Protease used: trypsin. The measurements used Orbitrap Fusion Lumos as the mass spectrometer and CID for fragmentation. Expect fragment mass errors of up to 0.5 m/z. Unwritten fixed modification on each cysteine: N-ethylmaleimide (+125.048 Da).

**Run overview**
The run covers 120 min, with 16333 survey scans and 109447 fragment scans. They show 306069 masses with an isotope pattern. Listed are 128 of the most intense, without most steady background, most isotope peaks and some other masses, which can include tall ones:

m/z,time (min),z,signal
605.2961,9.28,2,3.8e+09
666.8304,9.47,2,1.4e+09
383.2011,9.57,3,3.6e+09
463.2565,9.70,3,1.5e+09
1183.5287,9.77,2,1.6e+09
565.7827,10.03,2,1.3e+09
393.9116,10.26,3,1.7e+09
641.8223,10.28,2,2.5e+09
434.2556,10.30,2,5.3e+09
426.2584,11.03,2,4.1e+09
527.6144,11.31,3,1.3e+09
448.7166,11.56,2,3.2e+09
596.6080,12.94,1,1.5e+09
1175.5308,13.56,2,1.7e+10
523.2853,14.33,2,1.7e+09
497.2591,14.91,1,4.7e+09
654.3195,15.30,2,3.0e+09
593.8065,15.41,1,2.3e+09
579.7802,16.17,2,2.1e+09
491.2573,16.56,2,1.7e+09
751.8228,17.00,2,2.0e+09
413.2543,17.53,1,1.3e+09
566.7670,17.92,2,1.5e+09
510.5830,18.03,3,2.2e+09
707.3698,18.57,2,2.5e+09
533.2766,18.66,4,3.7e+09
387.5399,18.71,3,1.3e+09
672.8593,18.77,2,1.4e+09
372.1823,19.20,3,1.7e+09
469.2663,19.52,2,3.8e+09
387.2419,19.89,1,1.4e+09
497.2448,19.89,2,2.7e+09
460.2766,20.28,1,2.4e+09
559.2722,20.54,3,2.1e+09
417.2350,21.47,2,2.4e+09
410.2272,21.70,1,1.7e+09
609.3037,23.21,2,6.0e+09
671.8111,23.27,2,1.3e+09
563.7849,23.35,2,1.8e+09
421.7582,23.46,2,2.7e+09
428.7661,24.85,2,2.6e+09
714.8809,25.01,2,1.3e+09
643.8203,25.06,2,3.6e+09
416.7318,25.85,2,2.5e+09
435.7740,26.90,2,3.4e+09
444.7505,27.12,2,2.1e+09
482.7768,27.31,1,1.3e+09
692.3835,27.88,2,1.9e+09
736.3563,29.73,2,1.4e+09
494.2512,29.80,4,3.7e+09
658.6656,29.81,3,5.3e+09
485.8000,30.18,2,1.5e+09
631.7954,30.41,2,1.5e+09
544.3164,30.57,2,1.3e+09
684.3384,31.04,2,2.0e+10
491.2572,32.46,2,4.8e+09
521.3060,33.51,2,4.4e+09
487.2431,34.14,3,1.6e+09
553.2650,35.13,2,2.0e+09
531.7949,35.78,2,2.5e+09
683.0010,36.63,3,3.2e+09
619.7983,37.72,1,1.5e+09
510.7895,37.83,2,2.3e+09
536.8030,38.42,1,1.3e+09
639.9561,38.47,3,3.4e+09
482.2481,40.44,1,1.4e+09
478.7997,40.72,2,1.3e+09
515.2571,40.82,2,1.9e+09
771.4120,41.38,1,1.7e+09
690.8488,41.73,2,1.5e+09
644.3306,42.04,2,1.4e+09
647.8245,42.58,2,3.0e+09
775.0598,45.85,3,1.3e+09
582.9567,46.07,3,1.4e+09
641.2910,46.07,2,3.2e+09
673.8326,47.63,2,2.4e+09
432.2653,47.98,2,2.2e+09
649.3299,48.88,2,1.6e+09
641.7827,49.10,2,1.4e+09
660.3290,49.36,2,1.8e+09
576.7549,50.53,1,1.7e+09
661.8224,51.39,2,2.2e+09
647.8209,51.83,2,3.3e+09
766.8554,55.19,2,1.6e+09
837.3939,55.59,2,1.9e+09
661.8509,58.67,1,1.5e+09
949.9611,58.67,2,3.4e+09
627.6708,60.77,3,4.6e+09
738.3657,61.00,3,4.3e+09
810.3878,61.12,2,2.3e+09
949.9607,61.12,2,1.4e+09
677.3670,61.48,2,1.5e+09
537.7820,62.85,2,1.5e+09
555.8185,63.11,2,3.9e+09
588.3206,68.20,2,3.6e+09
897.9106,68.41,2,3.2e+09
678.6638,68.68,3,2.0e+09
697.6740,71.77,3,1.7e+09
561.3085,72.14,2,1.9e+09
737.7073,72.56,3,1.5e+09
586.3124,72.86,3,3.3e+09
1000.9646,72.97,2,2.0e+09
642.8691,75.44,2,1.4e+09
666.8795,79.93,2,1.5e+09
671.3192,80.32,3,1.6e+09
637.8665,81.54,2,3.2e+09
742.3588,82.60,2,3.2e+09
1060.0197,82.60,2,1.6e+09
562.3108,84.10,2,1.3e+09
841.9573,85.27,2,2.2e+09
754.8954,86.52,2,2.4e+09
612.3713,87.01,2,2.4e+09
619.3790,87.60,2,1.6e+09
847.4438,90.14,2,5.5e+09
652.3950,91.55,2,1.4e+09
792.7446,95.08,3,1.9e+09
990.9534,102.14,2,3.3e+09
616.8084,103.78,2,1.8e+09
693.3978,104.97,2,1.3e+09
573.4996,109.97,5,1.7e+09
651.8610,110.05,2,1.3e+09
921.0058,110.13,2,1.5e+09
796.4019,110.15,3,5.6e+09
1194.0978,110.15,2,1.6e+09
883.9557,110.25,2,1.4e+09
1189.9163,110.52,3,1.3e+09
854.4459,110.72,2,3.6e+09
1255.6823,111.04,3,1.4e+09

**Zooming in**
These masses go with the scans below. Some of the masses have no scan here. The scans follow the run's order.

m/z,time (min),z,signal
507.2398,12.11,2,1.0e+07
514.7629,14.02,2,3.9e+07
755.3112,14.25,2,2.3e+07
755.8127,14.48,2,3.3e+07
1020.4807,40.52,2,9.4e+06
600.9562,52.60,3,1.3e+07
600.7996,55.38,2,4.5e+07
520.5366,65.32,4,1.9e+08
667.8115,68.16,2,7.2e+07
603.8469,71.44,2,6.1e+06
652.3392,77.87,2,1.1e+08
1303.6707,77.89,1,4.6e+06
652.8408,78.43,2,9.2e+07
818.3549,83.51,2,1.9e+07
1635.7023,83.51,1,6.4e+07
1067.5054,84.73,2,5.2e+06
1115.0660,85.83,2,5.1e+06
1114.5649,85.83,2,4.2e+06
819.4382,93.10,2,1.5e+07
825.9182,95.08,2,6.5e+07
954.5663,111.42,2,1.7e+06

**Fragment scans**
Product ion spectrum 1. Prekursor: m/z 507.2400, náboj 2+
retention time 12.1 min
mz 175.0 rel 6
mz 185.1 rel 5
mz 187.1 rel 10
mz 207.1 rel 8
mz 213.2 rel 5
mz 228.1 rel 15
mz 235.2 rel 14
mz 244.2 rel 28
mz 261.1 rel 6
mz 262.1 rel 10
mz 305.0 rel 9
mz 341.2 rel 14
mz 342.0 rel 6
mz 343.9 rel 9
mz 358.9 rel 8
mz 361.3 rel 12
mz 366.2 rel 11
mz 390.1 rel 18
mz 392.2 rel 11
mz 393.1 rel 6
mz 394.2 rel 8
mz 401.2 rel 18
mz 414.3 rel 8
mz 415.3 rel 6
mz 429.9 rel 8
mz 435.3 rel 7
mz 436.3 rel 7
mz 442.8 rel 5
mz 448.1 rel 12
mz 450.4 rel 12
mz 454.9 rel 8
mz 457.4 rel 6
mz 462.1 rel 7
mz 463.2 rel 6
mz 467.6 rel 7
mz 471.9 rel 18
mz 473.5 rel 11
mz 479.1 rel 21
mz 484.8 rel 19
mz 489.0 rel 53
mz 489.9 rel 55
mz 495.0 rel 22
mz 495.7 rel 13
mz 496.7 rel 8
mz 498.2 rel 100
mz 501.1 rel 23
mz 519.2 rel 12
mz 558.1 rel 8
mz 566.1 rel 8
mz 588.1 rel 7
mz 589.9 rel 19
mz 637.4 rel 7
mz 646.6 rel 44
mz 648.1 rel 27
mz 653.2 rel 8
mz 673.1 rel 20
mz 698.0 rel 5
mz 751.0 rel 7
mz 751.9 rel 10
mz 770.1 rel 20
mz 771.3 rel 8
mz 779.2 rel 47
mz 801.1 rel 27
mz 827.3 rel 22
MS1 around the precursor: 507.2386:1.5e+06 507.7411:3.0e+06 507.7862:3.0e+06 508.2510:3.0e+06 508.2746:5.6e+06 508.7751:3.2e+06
Annotation: 175.0: y1 +R, 262.1: y2 +S, 361.3: y3 +V, 448.1: y4 +S, 519.2: y5 +A, 648.1: y6 +E, 779.2: y7 +M, 390.1: y7++, 495.0: b4, 566.1: b5 +A, 653.2: b6 +S, 343.9: y3-NH3, 501.1: y5-H2O, 498.2: prec-H2O++
Sequences that fit:
- AYMEASVSR (99%)

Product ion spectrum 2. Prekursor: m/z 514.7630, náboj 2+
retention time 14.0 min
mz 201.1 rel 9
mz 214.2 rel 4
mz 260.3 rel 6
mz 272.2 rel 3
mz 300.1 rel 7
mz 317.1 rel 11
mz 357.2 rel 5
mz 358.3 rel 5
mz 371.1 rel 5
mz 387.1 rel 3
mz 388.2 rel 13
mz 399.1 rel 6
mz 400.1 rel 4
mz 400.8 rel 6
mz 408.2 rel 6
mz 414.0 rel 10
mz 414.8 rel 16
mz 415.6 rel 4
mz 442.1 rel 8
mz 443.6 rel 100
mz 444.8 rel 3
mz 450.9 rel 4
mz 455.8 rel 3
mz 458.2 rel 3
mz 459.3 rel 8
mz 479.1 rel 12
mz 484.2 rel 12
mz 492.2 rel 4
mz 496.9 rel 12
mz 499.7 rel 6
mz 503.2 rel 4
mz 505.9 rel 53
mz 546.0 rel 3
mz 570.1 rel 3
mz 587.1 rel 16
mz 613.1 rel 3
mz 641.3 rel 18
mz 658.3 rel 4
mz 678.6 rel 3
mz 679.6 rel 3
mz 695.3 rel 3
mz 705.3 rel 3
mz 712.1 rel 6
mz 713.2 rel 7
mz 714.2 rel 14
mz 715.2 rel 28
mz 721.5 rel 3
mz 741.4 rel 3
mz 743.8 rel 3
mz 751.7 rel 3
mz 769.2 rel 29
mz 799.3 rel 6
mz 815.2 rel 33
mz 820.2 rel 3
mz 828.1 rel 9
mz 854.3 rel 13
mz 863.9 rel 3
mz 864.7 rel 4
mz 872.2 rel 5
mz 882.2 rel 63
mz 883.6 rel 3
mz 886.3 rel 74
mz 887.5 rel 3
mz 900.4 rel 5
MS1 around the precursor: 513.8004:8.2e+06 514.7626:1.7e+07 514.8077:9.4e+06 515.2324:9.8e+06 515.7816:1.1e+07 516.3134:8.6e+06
Annotation: 317.1: y3 +GIK, 388.2: y4 +A, 459.3: y5 +A, 587.1: y6 +Q, 815.2: y7 +C, 886.3: y8 +A, 443.6: y8++, 479.1: y9++ +A, 214.2: b3 +AAA, 570.1: b5 +CQ, 641.3: b6 +A, 712.1: b7 +A, 769.2: b8 +G, 882.2: b9 +I, 300.1: y3-NH3, 371.1: y4-NH3, 414.0: a4, 854.3: a9, 505.9: prec-H2O++
Sequences that fit:
- AAACQAAGIK (99%)

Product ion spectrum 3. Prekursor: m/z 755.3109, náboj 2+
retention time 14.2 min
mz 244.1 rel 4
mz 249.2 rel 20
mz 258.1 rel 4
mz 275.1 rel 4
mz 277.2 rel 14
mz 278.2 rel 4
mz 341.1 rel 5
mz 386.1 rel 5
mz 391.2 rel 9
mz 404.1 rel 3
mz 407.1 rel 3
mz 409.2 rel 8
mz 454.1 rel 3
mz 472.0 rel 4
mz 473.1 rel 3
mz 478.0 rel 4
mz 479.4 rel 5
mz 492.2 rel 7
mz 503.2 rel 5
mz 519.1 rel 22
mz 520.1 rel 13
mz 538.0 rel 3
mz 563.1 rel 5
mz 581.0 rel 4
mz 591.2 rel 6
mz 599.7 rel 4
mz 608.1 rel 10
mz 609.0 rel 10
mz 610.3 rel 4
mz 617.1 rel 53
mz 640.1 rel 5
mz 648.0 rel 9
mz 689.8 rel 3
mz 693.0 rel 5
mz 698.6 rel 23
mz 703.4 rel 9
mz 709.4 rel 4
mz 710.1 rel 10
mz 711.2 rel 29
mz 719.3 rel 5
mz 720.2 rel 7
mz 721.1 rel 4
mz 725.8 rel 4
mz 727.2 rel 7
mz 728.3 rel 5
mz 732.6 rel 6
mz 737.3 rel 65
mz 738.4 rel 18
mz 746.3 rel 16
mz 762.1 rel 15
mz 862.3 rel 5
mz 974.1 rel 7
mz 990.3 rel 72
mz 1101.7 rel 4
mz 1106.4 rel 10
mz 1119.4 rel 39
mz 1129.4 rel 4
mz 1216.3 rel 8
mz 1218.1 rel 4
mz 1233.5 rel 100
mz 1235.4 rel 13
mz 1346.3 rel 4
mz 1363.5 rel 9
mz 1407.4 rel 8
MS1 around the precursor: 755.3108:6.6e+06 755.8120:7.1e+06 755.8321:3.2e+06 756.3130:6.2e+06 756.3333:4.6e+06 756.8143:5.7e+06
Annotation: 275.1: y2 +QK, 404.1: y3 +E, 519.1: y4 +D, 648.0: y5 +E, 762.1: y6 +N, 990.3: y7 +C, 1119.4: y8 +E, 1233.5: y9 +N, 617.1: y9++, 698.6: y10++ +Y, 277.2: b2 +LY, 391.2: b3 +N, 862.3: b6 +ECN, 1106.4: b8 +ED, 1235.4: b9 +E, 1363.5: b10 +Q, 258.1: y2-NH3, 386.1: y3-H2O, 1216.3: y9-NH3, 608.1: y9-H2O++, 503.2: b4-NH3, 1346.3: b10-NH3, 249.2: a2, 492.2: a4, 720.2: a5, 746.3: prec-H2O++
Sequences that fit:
- LYNECNEDEQK (99%)

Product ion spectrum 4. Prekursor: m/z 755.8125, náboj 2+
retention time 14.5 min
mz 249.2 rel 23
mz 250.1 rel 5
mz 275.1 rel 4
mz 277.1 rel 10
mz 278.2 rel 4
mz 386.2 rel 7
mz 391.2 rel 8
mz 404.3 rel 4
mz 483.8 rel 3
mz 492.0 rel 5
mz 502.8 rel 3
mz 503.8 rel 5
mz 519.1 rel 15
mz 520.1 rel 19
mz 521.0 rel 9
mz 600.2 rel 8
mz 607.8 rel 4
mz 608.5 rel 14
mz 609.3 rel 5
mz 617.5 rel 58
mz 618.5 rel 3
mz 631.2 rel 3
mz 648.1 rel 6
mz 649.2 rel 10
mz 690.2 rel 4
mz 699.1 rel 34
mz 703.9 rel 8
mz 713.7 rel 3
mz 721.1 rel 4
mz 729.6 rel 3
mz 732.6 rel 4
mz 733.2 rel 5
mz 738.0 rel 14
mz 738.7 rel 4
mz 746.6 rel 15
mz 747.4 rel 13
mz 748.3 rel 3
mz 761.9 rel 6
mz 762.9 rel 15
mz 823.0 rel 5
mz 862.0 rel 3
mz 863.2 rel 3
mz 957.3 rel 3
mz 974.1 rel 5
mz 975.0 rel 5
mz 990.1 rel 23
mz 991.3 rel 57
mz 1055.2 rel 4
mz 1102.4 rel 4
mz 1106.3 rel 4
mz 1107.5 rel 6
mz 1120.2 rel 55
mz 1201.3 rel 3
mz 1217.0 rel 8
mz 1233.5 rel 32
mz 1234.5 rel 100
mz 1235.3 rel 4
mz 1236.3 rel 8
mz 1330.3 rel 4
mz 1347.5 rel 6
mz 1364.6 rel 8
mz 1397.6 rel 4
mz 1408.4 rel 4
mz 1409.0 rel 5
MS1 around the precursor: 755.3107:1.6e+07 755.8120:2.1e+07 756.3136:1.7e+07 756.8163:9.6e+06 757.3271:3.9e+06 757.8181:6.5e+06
Against scan 3, the neutral mass is about 1.00 Da heavier. Shared peaks include that scan's b2, b3, y2, y3, y4, y5 and y9++.
Annotation: 275.1: y2 +QK, 404.3: y3 +E, 519.1: y4 +D, 648.1: y5 +E, 991.3: y7 +CN[Deamidated], 1120.2: y8 +E, 1234.5: y9 +N, 617.5: y9++, 1397.6: y10 +Y, 699.1: y10++, 277.1: b2 +LY, 391.2: b3 +N, 520.1: b4 +E, 863.2: b6 +CN[Deamidated], 1107.5: b8 +ED, 1236.3: b9 +E, 1364.6: b10 +Q, 386.2: y3-H2O, 631.2: y5-NH3, 1102.4: y8-H2O, 1347.5: b10-NH3, 249.2: a2, 746.6: prec-H2O++, 521.0: b4 iso1
Sequences that fit:
- LYNECN[Deamidated]EDEQK (70%)
- LYNECNEDEQK picked at isotope +1 (15%)
Either deamidation, or the instrument picked a heavier isotope.

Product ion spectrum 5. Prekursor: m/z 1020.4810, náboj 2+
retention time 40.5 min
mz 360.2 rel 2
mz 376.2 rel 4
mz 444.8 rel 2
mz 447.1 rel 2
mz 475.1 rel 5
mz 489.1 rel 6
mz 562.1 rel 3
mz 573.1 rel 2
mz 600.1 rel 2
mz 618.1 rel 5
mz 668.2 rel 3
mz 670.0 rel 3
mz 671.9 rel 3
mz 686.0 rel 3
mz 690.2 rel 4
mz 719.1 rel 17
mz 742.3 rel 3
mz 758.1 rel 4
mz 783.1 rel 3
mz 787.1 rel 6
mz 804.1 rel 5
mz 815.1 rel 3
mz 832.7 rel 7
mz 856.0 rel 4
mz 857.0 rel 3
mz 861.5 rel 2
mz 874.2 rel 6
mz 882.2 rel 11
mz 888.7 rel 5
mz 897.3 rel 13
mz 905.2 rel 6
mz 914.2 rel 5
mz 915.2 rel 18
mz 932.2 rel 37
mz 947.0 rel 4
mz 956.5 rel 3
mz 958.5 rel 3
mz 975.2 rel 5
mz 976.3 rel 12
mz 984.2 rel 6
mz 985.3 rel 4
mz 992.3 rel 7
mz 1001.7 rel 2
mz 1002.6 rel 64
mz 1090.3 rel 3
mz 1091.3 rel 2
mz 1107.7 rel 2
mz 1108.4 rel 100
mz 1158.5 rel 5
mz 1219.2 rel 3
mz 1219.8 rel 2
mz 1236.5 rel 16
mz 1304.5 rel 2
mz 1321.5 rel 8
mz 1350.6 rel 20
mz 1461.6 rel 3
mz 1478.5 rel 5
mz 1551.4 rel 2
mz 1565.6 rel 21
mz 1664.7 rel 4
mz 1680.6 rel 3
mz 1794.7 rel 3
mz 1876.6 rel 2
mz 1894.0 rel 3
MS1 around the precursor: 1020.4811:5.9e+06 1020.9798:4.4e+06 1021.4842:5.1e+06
Annotation: 360.2: y3 +NVK, 489.1: y4 +E, 618.1: y5 +E, 719.1: y6 +T, 882.2: y7 +Y, 1108.4: y9 +PE, 1236.5: y10 +Q, 1350.6: y11 +N, 1478.5: y12 +Q, 1565.6: y13 +S, 1664.7: y14 +V, 897.3: y15++ +E, 947.0: y16++ +V, 376.2: b3 +FVE, 475.1: b4 +V, 562.1: b5 +S, 690.2: b6 +Q, 804.1: b7 +N, 932.2: b8 +Q, 1158.5: b10 +PE, 1321.5: b11 +Y, 1551.4: b13 +TE, 1680.6: b14 +E, 1794.7: b15 +N, 600.1: y5-H2O, 1090.3: y9-H2O, 1461.6: y12-NH3, 787.1: b7-NH3, 914.2: b8-H2O, 915.2: b8-NH3, 1304.5: b11-NH3, 1876.6: b16-NH3, 447.1: a4
Sequences that fit:
- FVEVSQNQPEYTEENVK (99%)

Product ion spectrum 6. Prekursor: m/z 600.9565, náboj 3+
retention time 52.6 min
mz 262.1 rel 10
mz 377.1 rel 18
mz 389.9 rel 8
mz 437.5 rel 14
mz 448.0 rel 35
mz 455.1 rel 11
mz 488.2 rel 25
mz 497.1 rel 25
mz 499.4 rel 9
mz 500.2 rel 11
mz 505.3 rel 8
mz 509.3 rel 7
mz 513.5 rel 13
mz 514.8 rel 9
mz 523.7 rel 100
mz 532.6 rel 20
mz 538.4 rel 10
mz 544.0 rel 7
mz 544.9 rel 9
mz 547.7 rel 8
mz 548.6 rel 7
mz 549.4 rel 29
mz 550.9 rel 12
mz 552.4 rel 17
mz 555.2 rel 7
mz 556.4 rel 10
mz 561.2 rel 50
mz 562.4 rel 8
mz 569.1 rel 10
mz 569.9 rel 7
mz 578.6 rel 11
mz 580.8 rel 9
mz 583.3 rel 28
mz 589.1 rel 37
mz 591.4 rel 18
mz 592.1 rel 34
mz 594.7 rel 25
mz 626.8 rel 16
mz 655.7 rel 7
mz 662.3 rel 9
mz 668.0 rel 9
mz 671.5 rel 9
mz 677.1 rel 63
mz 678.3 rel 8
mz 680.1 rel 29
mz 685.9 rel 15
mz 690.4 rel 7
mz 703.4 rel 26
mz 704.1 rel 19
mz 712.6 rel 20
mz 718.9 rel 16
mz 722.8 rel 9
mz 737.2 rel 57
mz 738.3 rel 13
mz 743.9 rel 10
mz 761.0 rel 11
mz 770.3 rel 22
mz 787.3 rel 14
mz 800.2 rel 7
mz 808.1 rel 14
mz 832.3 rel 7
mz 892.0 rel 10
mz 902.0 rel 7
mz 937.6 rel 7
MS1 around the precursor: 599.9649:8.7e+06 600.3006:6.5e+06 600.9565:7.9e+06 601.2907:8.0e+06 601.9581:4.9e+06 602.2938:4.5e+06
Annotation: 262.1: y2 +SR, 448.0: y4 +AD, 680.1: y6 +MT, 737.2: y7 +G, 455.1: y9++ +TA, 555.2: y11++ +SI, 497.1: b9++, 532.6: b10++ +A, 561.2: b11++ +G, 626.8: b12++ +M, 677.1: b13++ +T, 770.3: b15++ +AD, 488.2: b9-H2O++, 523.7: b10-H2O++, 377.1: y3 or b3, 712.6: y14++ or b14++, 738.3: y7 iso1
Sequences that fit:
- RGYSIDSITAGMTADSR (99%)

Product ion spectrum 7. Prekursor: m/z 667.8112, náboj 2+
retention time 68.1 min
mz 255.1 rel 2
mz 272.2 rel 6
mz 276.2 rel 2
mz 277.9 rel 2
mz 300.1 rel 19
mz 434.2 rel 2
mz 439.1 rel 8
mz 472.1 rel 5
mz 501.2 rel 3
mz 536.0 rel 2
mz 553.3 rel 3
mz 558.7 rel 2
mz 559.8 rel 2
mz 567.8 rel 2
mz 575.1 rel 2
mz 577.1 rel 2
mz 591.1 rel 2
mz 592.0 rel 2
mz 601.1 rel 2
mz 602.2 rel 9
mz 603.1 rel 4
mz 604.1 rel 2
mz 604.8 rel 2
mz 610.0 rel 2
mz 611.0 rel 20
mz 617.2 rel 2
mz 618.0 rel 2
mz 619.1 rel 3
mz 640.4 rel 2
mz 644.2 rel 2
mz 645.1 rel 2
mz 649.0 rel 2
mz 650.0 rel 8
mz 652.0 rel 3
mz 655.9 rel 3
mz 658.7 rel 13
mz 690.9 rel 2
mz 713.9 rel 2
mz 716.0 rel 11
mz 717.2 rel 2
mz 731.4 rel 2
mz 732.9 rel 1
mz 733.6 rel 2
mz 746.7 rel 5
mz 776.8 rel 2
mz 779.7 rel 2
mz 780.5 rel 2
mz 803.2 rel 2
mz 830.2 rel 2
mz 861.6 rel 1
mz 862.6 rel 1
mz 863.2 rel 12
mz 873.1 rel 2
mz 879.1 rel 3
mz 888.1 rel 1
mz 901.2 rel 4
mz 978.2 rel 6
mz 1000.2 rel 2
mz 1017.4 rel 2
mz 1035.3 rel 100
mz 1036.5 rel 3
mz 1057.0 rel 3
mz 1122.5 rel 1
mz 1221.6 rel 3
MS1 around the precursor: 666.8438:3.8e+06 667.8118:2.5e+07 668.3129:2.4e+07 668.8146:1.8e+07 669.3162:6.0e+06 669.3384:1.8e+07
Annotation: 439.1: y3 +YTR, 602.2: y4 +Y, 716.0: y5 +N, 863.2: y6 +F, 978.2: y7 +D, 1035.3: y8 +G, 611.0: y9++ +W, 300.1: b2 +LW, 472.1: b4 +GD, 619.1: b5 +F, 1017.4: y8-H2O, 591.1: a5, 658.7: prec-H2O++, 603.1: y4 iso1, 717.2: y5 iso1, 1036.5: y8 iso1
Sequences that fit:
- LWGDFNYYTR (99%)

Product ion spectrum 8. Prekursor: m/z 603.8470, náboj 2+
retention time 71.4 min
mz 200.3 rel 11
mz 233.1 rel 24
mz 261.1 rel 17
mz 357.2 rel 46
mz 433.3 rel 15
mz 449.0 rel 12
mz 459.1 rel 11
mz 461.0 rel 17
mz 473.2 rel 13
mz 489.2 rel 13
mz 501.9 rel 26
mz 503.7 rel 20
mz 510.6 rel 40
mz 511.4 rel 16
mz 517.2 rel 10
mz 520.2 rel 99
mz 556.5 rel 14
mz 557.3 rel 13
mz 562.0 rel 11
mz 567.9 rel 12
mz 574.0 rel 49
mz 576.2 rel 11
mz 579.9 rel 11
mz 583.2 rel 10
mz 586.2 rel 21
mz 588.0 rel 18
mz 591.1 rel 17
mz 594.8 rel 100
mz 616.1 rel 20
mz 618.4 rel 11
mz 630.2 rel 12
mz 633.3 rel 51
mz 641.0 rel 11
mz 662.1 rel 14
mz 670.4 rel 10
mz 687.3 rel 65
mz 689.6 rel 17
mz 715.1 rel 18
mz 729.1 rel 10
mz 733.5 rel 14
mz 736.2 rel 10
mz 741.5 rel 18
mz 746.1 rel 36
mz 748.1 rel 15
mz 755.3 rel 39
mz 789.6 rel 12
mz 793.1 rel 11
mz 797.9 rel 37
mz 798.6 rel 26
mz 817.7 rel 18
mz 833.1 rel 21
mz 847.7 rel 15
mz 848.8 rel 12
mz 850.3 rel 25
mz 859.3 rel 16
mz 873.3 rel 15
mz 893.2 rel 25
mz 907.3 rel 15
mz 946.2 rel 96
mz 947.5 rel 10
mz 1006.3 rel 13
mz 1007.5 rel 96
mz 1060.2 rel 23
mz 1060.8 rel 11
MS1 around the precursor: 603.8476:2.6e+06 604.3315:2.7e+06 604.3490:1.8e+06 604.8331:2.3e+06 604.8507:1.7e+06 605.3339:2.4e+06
Annotation: 357.2: y3 +PIK, 520.2: y4 +Y, 633.3: y5 +I, 746.1: y6 +I, 893.2: y7 +F, 1007.5: y8 +N, 461.0: b4, 574.0: b5 +I, 687.3: b6 +I, 850.3: b7 +Y, 947.5: b8 +P, 594.8: prec-H2O++
Sequences that fit:
- AQNFIIYPIK (99%)

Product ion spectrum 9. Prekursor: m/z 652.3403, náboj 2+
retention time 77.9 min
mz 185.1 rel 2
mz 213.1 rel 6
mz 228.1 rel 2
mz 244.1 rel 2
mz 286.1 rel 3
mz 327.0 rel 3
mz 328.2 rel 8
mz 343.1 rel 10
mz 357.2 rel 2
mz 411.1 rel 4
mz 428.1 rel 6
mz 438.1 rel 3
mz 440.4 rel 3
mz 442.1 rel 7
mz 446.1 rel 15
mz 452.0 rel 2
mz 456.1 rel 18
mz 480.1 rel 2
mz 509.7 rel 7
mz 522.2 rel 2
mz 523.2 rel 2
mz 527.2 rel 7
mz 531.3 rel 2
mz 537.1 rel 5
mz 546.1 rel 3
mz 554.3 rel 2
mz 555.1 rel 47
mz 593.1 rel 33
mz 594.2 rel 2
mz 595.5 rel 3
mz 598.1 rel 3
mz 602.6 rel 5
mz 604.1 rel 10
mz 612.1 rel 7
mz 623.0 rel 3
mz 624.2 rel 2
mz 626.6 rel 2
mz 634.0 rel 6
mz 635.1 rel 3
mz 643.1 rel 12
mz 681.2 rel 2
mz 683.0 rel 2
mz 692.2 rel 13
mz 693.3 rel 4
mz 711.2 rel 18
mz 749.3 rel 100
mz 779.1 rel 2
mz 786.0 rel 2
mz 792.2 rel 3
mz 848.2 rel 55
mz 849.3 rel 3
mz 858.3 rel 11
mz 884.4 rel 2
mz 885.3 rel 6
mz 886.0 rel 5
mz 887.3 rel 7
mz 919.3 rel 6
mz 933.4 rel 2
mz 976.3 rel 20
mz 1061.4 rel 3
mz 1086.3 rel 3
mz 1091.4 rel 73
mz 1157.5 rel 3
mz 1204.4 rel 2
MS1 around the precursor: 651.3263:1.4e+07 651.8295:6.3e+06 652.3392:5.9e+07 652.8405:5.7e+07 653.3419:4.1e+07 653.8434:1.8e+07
Annotation: 446.1: y3 +CAK, 593.1: y4 +F, 692.2: y5 +V, 749.3: y6 +G, 848.2: y7 +V, 919.3: y8 +A, 976.3: y9 +G, 1091.4: y10 +D, 546.1: y10++, 1204.4: y11 +L, 213.1: b2 +VL, 456.1: b5 +DGA, 555.1: b6 +V, 612.1: b7 +G, 711.2: b8 +V, 858.3: b9 +F, 1086.3: b10 +C, 1157.5: b11 +A, 438.1: b5-H2O, 537.1: b6-H2O, 185.1: a2, 357.2: a4, 527.2: a6, 643.1: prec-H2O++, 849.3: y7 iso1
Sequences that fit:
- VLDGAVGVFCAK (99%)

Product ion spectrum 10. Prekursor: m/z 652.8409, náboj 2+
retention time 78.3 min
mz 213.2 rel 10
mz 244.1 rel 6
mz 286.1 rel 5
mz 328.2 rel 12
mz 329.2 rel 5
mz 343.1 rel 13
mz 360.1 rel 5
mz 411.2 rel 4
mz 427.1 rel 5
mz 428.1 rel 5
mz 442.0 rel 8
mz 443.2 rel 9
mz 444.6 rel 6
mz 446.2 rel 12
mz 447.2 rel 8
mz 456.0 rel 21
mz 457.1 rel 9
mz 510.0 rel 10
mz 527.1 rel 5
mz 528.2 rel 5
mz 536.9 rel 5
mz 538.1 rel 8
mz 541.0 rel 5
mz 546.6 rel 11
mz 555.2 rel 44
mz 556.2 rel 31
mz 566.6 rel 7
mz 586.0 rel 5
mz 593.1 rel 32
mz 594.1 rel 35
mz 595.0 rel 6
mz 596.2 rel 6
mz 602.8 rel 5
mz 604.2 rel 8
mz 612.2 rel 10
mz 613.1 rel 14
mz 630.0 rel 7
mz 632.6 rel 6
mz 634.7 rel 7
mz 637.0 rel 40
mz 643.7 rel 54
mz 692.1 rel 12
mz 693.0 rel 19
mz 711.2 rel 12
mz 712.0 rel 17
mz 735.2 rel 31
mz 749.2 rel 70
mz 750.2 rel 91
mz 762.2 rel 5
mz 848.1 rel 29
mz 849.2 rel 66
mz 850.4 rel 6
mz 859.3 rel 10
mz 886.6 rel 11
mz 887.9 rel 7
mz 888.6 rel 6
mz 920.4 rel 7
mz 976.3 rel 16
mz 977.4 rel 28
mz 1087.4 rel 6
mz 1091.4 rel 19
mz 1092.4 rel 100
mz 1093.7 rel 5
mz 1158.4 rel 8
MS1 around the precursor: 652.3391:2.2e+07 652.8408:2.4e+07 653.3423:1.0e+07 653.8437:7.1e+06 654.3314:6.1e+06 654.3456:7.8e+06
Annotation: 446.2: y3 +CAK, 593.1: y4 +F, 692.1: y5 +V, 749.2: y6 +G, 848.1: y7 +V, 976.3: y9 +GA, 1091.4: y10 +D, 546.6: y10++, 602.8: y11++ +L, 213.2: b2 +VL, 328.2: b3 +D, 456.0: b5 +GA, 555.2: b6 +V, 612.2: b7 +G, 711.2: b8 +V, 594.1: b7-H2O or y11-H2O++, 457.1: b5 iso1
Sequences that fit:
- VLDGAVGVFCAK picked at isotope +1 (99%)

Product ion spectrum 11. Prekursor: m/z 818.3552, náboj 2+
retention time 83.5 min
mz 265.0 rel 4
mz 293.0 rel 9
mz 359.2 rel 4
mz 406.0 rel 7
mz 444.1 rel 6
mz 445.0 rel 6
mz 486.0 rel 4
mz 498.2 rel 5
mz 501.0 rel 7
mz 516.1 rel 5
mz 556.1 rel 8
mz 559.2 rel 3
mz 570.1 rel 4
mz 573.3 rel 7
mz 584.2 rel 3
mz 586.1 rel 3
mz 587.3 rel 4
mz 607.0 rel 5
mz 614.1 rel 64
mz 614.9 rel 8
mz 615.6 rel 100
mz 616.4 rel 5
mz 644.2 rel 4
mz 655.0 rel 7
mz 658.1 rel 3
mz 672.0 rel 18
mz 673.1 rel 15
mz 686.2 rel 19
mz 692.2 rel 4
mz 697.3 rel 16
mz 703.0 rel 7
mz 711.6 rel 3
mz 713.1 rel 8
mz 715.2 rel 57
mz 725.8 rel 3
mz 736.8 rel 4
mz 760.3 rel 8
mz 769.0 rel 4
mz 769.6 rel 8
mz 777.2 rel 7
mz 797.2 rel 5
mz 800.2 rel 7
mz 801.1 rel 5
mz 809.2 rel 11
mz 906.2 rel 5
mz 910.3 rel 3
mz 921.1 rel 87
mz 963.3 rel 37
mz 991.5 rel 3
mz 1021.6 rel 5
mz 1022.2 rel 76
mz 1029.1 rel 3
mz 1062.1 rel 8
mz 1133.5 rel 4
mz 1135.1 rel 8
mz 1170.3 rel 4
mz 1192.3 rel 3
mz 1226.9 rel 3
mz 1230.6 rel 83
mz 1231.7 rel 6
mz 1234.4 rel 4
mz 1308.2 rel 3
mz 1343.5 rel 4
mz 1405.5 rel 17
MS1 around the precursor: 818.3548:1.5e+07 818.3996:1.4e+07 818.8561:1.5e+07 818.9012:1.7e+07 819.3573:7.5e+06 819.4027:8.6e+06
Annotation: 921.1: y7, 1022.2: y8 +T, 1135.1: y9 +L, 501.0: b5, 614.1: b6 +L, 715.2: b7 +T, 697.3: b7-H2O, 910.3: b9-NH3, 586.1: a6, 1405.5: y12 or b12, 809.2: prec-H2O++, 614.9: b6 iso1
Sequences that fit:
- MVQAALTPDSCYPD (90%)

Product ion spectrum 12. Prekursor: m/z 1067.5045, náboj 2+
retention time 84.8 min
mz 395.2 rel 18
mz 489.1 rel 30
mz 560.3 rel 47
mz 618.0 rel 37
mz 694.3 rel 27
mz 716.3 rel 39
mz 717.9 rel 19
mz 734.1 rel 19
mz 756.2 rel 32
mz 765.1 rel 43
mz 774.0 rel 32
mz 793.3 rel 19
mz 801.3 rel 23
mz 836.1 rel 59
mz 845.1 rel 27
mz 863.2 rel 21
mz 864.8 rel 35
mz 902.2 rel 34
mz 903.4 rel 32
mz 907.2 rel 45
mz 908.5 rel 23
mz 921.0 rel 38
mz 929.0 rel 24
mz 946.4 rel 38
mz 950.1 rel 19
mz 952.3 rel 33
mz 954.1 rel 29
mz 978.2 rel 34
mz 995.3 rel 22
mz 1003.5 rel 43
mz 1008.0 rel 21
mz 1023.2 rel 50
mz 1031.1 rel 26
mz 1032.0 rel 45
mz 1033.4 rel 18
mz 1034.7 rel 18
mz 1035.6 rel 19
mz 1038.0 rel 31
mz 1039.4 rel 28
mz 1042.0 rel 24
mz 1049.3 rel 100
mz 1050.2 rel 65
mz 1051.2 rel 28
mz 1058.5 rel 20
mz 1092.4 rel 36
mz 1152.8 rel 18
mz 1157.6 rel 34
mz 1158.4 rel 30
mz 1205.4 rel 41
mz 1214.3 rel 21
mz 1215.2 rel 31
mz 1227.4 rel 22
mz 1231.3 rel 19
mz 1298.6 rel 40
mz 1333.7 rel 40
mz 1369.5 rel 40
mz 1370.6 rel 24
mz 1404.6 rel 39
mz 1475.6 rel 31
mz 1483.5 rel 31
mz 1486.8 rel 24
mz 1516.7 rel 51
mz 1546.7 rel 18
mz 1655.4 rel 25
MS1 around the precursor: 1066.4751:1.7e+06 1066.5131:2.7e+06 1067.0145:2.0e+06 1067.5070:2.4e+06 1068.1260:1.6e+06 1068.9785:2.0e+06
Annotation: 618.0: y6, 765.1: y7 +F, 836.1: y8 +A, 907.2: y9 +A, 978.2: y10 +A, 1092.4: y11 +N, 1205.4: y12 +L, 1333.7: y14 +GA, 1404.6: y15 +A, 1475.6: y16 +A, 1546.7: y17 +A, 774.0: y17++, 801.3: b9, 1227.4: b14, 1298.6: b15 +A, 1369.5: b16 +A, 1516.7: b17 +F, 793.3: y18-H2O++, 1058.5: prec-H2O++, 1370.6: b16 iso1
Sequences that fit:
- EAAQMGAAAGALNAAAFGPMEGK (99%)

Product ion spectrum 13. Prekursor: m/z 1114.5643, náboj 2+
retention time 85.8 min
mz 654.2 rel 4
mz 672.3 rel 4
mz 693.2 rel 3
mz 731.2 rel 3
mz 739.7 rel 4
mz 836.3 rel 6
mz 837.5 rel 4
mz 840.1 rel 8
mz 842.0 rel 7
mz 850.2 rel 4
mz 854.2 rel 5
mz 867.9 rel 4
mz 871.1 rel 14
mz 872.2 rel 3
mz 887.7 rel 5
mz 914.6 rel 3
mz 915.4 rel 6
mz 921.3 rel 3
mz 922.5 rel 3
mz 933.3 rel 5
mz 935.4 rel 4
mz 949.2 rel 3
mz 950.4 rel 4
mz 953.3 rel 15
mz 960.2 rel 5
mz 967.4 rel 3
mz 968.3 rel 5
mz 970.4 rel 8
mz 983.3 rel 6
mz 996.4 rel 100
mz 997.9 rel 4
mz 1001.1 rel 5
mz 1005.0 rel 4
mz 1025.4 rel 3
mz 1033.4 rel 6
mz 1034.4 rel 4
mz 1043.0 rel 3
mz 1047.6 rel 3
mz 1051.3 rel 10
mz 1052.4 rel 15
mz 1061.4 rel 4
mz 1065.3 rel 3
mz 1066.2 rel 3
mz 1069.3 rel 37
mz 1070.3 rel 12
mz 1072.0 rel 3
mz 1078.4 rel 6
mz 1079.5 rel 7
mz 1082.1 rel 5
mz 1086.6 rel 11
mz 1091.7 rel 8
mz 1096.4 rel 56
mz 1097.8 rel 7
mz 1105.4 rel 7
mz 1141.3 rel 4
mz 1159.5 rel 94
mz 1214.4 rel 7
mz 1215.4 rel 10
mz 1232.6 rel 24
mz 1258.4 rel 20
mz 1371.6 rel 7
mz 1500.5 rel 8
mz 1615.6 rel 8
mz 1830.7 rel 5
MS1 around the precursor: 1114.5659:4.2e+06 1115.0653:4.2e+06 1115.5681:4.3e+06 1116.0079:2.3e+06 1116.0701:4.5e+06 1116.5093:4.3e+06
Annotation: 996.4: y8, 1159.5: y9 +Y, 1258.4: y10 +V, 1371.6: y11 +L, 1615.6: y13 +DE, 1830.7: y15 +SQ, 1001.1: y17++ +GI, 970.4: b9, 1069.3: b10 +V, 1232.6: b11 +Y, 953.3: b9-NH3, 1051.3: b10-H2O, 1052.4: b10-NH3, 1214.4: b11-H2O, 1215.4: b11-NH3, 1070.3: b10 iso1
Sequences that fit:
- QVGISQDELVYPYNQAIYK (99%)

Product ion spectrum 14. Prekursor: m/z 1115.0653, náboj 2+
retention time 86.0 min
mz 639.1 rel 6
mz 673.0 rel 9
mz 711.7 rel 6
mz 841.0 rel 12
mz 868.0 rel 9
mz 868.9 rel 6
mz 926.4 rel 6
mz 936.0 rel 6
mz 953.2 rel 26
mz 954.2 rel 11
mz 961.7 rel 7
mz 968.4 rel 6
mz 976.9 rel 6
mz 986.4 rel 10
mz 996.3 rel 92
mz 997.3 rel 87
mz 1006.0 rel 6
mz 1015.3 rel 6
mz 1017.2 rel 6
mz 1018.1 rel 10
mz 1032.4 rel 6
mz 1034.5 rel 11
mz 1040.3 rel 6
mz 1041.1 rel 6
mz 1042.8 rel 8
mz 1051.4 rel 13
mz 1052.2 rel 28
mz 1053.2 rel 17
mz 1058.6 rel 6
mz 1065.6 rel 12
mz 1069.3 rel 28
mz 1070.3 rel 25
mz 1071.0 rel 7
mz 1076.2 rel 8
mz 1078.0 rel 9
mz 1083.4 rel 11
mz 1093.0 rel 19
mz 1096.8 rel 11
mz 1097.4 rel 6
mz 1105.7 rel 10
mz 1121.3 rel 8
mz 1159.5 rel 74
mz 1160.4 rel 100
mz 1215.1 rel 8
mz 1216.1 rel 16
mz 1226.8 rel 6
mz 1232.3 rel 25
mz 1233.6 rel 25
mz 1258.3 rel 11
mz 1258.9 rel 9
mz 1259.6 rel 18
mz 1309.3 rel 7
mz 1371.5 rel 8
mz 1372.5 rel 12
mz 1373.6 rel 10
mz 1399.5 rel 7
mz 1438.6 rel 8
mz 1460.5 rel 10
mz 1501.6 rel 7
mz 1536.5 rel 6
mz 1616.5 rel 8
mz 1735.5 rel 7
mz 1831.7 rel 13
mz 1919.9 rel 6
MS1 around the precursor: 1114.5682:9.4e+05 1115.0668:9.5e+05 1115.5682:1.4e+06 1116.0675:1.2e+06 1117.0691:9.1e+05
Annotation: 996.3: y8, 1159.5: y9 +Y, 1258.3: y10 +V, 1371.5: y11 +L, 1069.3: b10, 1232.3: b11 +Y, 953.2: b9-NH3, 1051.4: b10-H2O, 1052.2: b10-NH3, 954.2: b9-NH3 iso1, 1053.2: b10-NH3 iso1
Sequences that fit:
- QVGISQDELVYPYNQAIYK picked at isotope +1 (40%)
- QVGISQ[Deamidated]DELVYPYNQAIYK (15%)
Either deamidation, or the instrument picked a heavier isotope.

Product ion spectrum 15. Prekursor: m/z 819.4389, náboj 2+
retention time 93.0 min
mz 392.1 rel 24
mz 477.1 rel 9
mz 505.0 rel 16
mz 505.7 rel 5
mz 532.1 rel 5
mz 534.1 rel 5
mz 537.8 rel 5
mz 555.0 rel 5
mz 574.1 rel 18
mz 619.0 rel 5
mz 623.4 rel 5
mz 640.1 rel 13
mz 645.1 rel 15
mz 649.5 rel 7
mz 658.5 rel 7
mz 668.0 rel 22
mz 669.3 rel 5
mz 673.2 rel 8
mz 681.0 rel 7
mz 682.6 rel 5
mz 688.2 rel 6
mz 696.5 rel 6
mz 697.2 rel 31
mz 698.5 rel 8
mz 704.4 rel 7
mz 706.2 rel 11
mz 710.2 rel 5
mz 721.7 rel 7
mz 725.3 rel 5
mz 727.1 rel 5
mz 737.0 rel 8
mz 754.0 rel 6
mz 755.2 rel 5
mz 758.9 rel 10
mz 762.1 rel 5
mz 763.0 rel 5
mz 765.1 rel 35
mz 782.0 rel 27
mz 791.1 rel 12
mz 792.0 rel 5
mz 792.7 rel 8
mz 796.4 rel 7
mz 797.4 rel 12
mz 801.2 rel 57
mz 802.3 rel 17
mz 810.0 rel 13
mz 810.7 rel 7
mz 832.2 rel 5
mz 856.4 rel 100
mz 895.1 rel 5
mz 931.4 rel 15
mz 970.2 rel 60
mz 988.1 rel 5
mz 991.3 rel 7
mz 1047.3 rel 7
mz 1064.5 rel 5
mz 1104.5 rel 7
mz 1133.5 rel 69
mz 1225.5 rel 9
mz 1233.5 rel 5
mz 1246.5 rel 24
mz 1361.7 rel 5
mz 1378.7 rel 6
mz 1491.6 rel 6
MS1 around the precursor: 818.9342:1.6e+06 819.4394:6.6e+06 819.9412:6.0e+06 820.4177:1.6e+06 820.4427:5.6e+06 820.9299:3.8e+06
Annotation: 574.1: y6, 645.1: y7 +A, 856.4: y9 +PN, 970.2: y10 +N, 1133.5: y11 +Y, 1246.5: y12 +I, 697.2: y13++ +F, 392.1: b3 +MLF, 505.0: b4 +I, 668.0: b5 +Y, 782.0: b6 +N, 1491.6: b14, 765.1: b6-NH3, 1047.3: b9-NH3, 477.1: a4, 640.1: a5, 810.0: prec-H2O++
Sequences that fit:
- MLFIYNPNAGTGVLK (99%)

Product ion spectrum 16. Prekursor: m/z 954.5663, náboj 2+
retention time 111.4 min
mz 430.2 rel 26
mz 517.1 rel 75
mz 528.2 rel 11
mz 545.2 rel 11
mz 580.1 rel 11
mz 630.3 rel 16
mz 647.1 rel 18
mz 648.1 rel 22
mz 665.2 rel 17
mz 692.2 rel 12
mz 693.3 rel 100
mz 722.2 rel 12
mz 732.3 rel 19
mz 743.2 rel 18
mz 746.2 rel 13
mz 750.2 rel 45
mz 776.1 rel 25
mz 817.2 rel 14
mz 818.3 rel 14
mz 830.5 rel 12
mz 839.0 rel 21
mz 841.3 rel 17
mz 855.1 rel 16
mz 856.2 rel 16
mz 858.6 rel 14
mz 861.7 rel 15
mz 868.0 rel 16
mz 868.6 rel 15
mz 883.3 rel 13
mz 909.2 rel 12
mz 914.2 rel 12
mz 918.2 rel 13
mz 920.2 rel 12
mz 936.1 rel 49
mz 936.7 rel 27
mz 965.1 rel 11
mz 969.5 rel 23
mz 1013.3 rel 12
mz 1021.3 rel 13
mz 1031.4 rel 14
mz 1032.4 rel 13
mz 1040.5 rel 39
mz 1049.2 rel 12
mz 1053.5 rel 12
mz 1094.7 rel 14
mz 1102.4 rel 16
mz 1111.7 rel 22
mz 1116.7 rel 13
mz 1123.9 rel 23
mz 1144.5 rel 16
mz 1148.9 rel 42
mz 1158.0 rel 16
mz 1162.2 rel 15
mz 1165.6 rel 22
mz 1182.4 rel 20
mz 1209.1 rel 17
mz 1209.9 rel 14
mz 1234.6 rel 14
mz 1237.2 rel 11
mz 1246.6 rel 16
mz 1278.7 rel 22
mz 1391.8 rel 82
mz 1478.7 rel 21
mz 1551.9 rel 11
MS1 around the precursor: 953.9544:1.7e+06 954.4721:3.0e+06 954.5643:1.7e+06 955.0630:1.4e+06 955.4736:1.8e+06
Annotation: 430.2: y3 +PWK, 517.1: y4 +S, 630.3: y5 +L, 743.2: y6 +L, 969.5: y8 +LI, 1040.5: y9 +A, 1111.7: y10 +A, 1182.4: y11 +A, 1165.6: b12, 1278.7: b13 +L, 1391.8: b14 +L, 1478.7: b15 +S
Sequences that fit:
- APITETLAAALILLSPWK (99%)

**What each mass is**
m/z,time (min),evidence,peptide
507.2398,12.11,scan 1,AYMEASVSR
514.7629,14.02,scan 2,AAACQAAGIK
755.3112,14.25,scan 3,LYNECNEDEQK
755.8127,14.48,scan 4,LYNECN[Deamidated]EDEQK (uncertain)
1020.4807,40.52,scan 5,FVEVSQNQPEYTEENVK
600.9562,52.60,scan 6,RGYSIDSITAGMTADSR
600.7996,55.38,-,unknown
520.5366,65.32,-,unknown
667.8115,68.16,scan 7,LWGDFNYYTR
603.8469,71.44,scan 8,AQNFIIYPIK
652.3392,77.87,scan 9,VLDGAVGVFCAK
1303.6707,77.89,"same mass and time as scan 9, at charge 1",VLDGAVGVFCAK
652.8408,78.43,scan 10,VLDGAVGVFCAK picked at isotope +1
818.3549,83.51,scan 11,MVQAALTPDSCYPD
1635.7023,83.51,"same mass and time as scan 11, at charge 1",MVQAALTPDSCYPD
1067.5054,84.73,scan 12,EAAQMGAAAGALNAAAFGPMEGK
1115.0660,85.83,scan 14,QVGISQDELVYPYNQAIYK picked at isotope +1 (only a guess)
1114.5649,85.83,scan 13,QVGISQDELVYPYNQAIYK
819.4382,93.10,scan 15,MLFIYNPNAGTGVLK
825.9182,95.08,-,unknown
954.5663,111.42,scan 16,APITETLAAALILLSPWK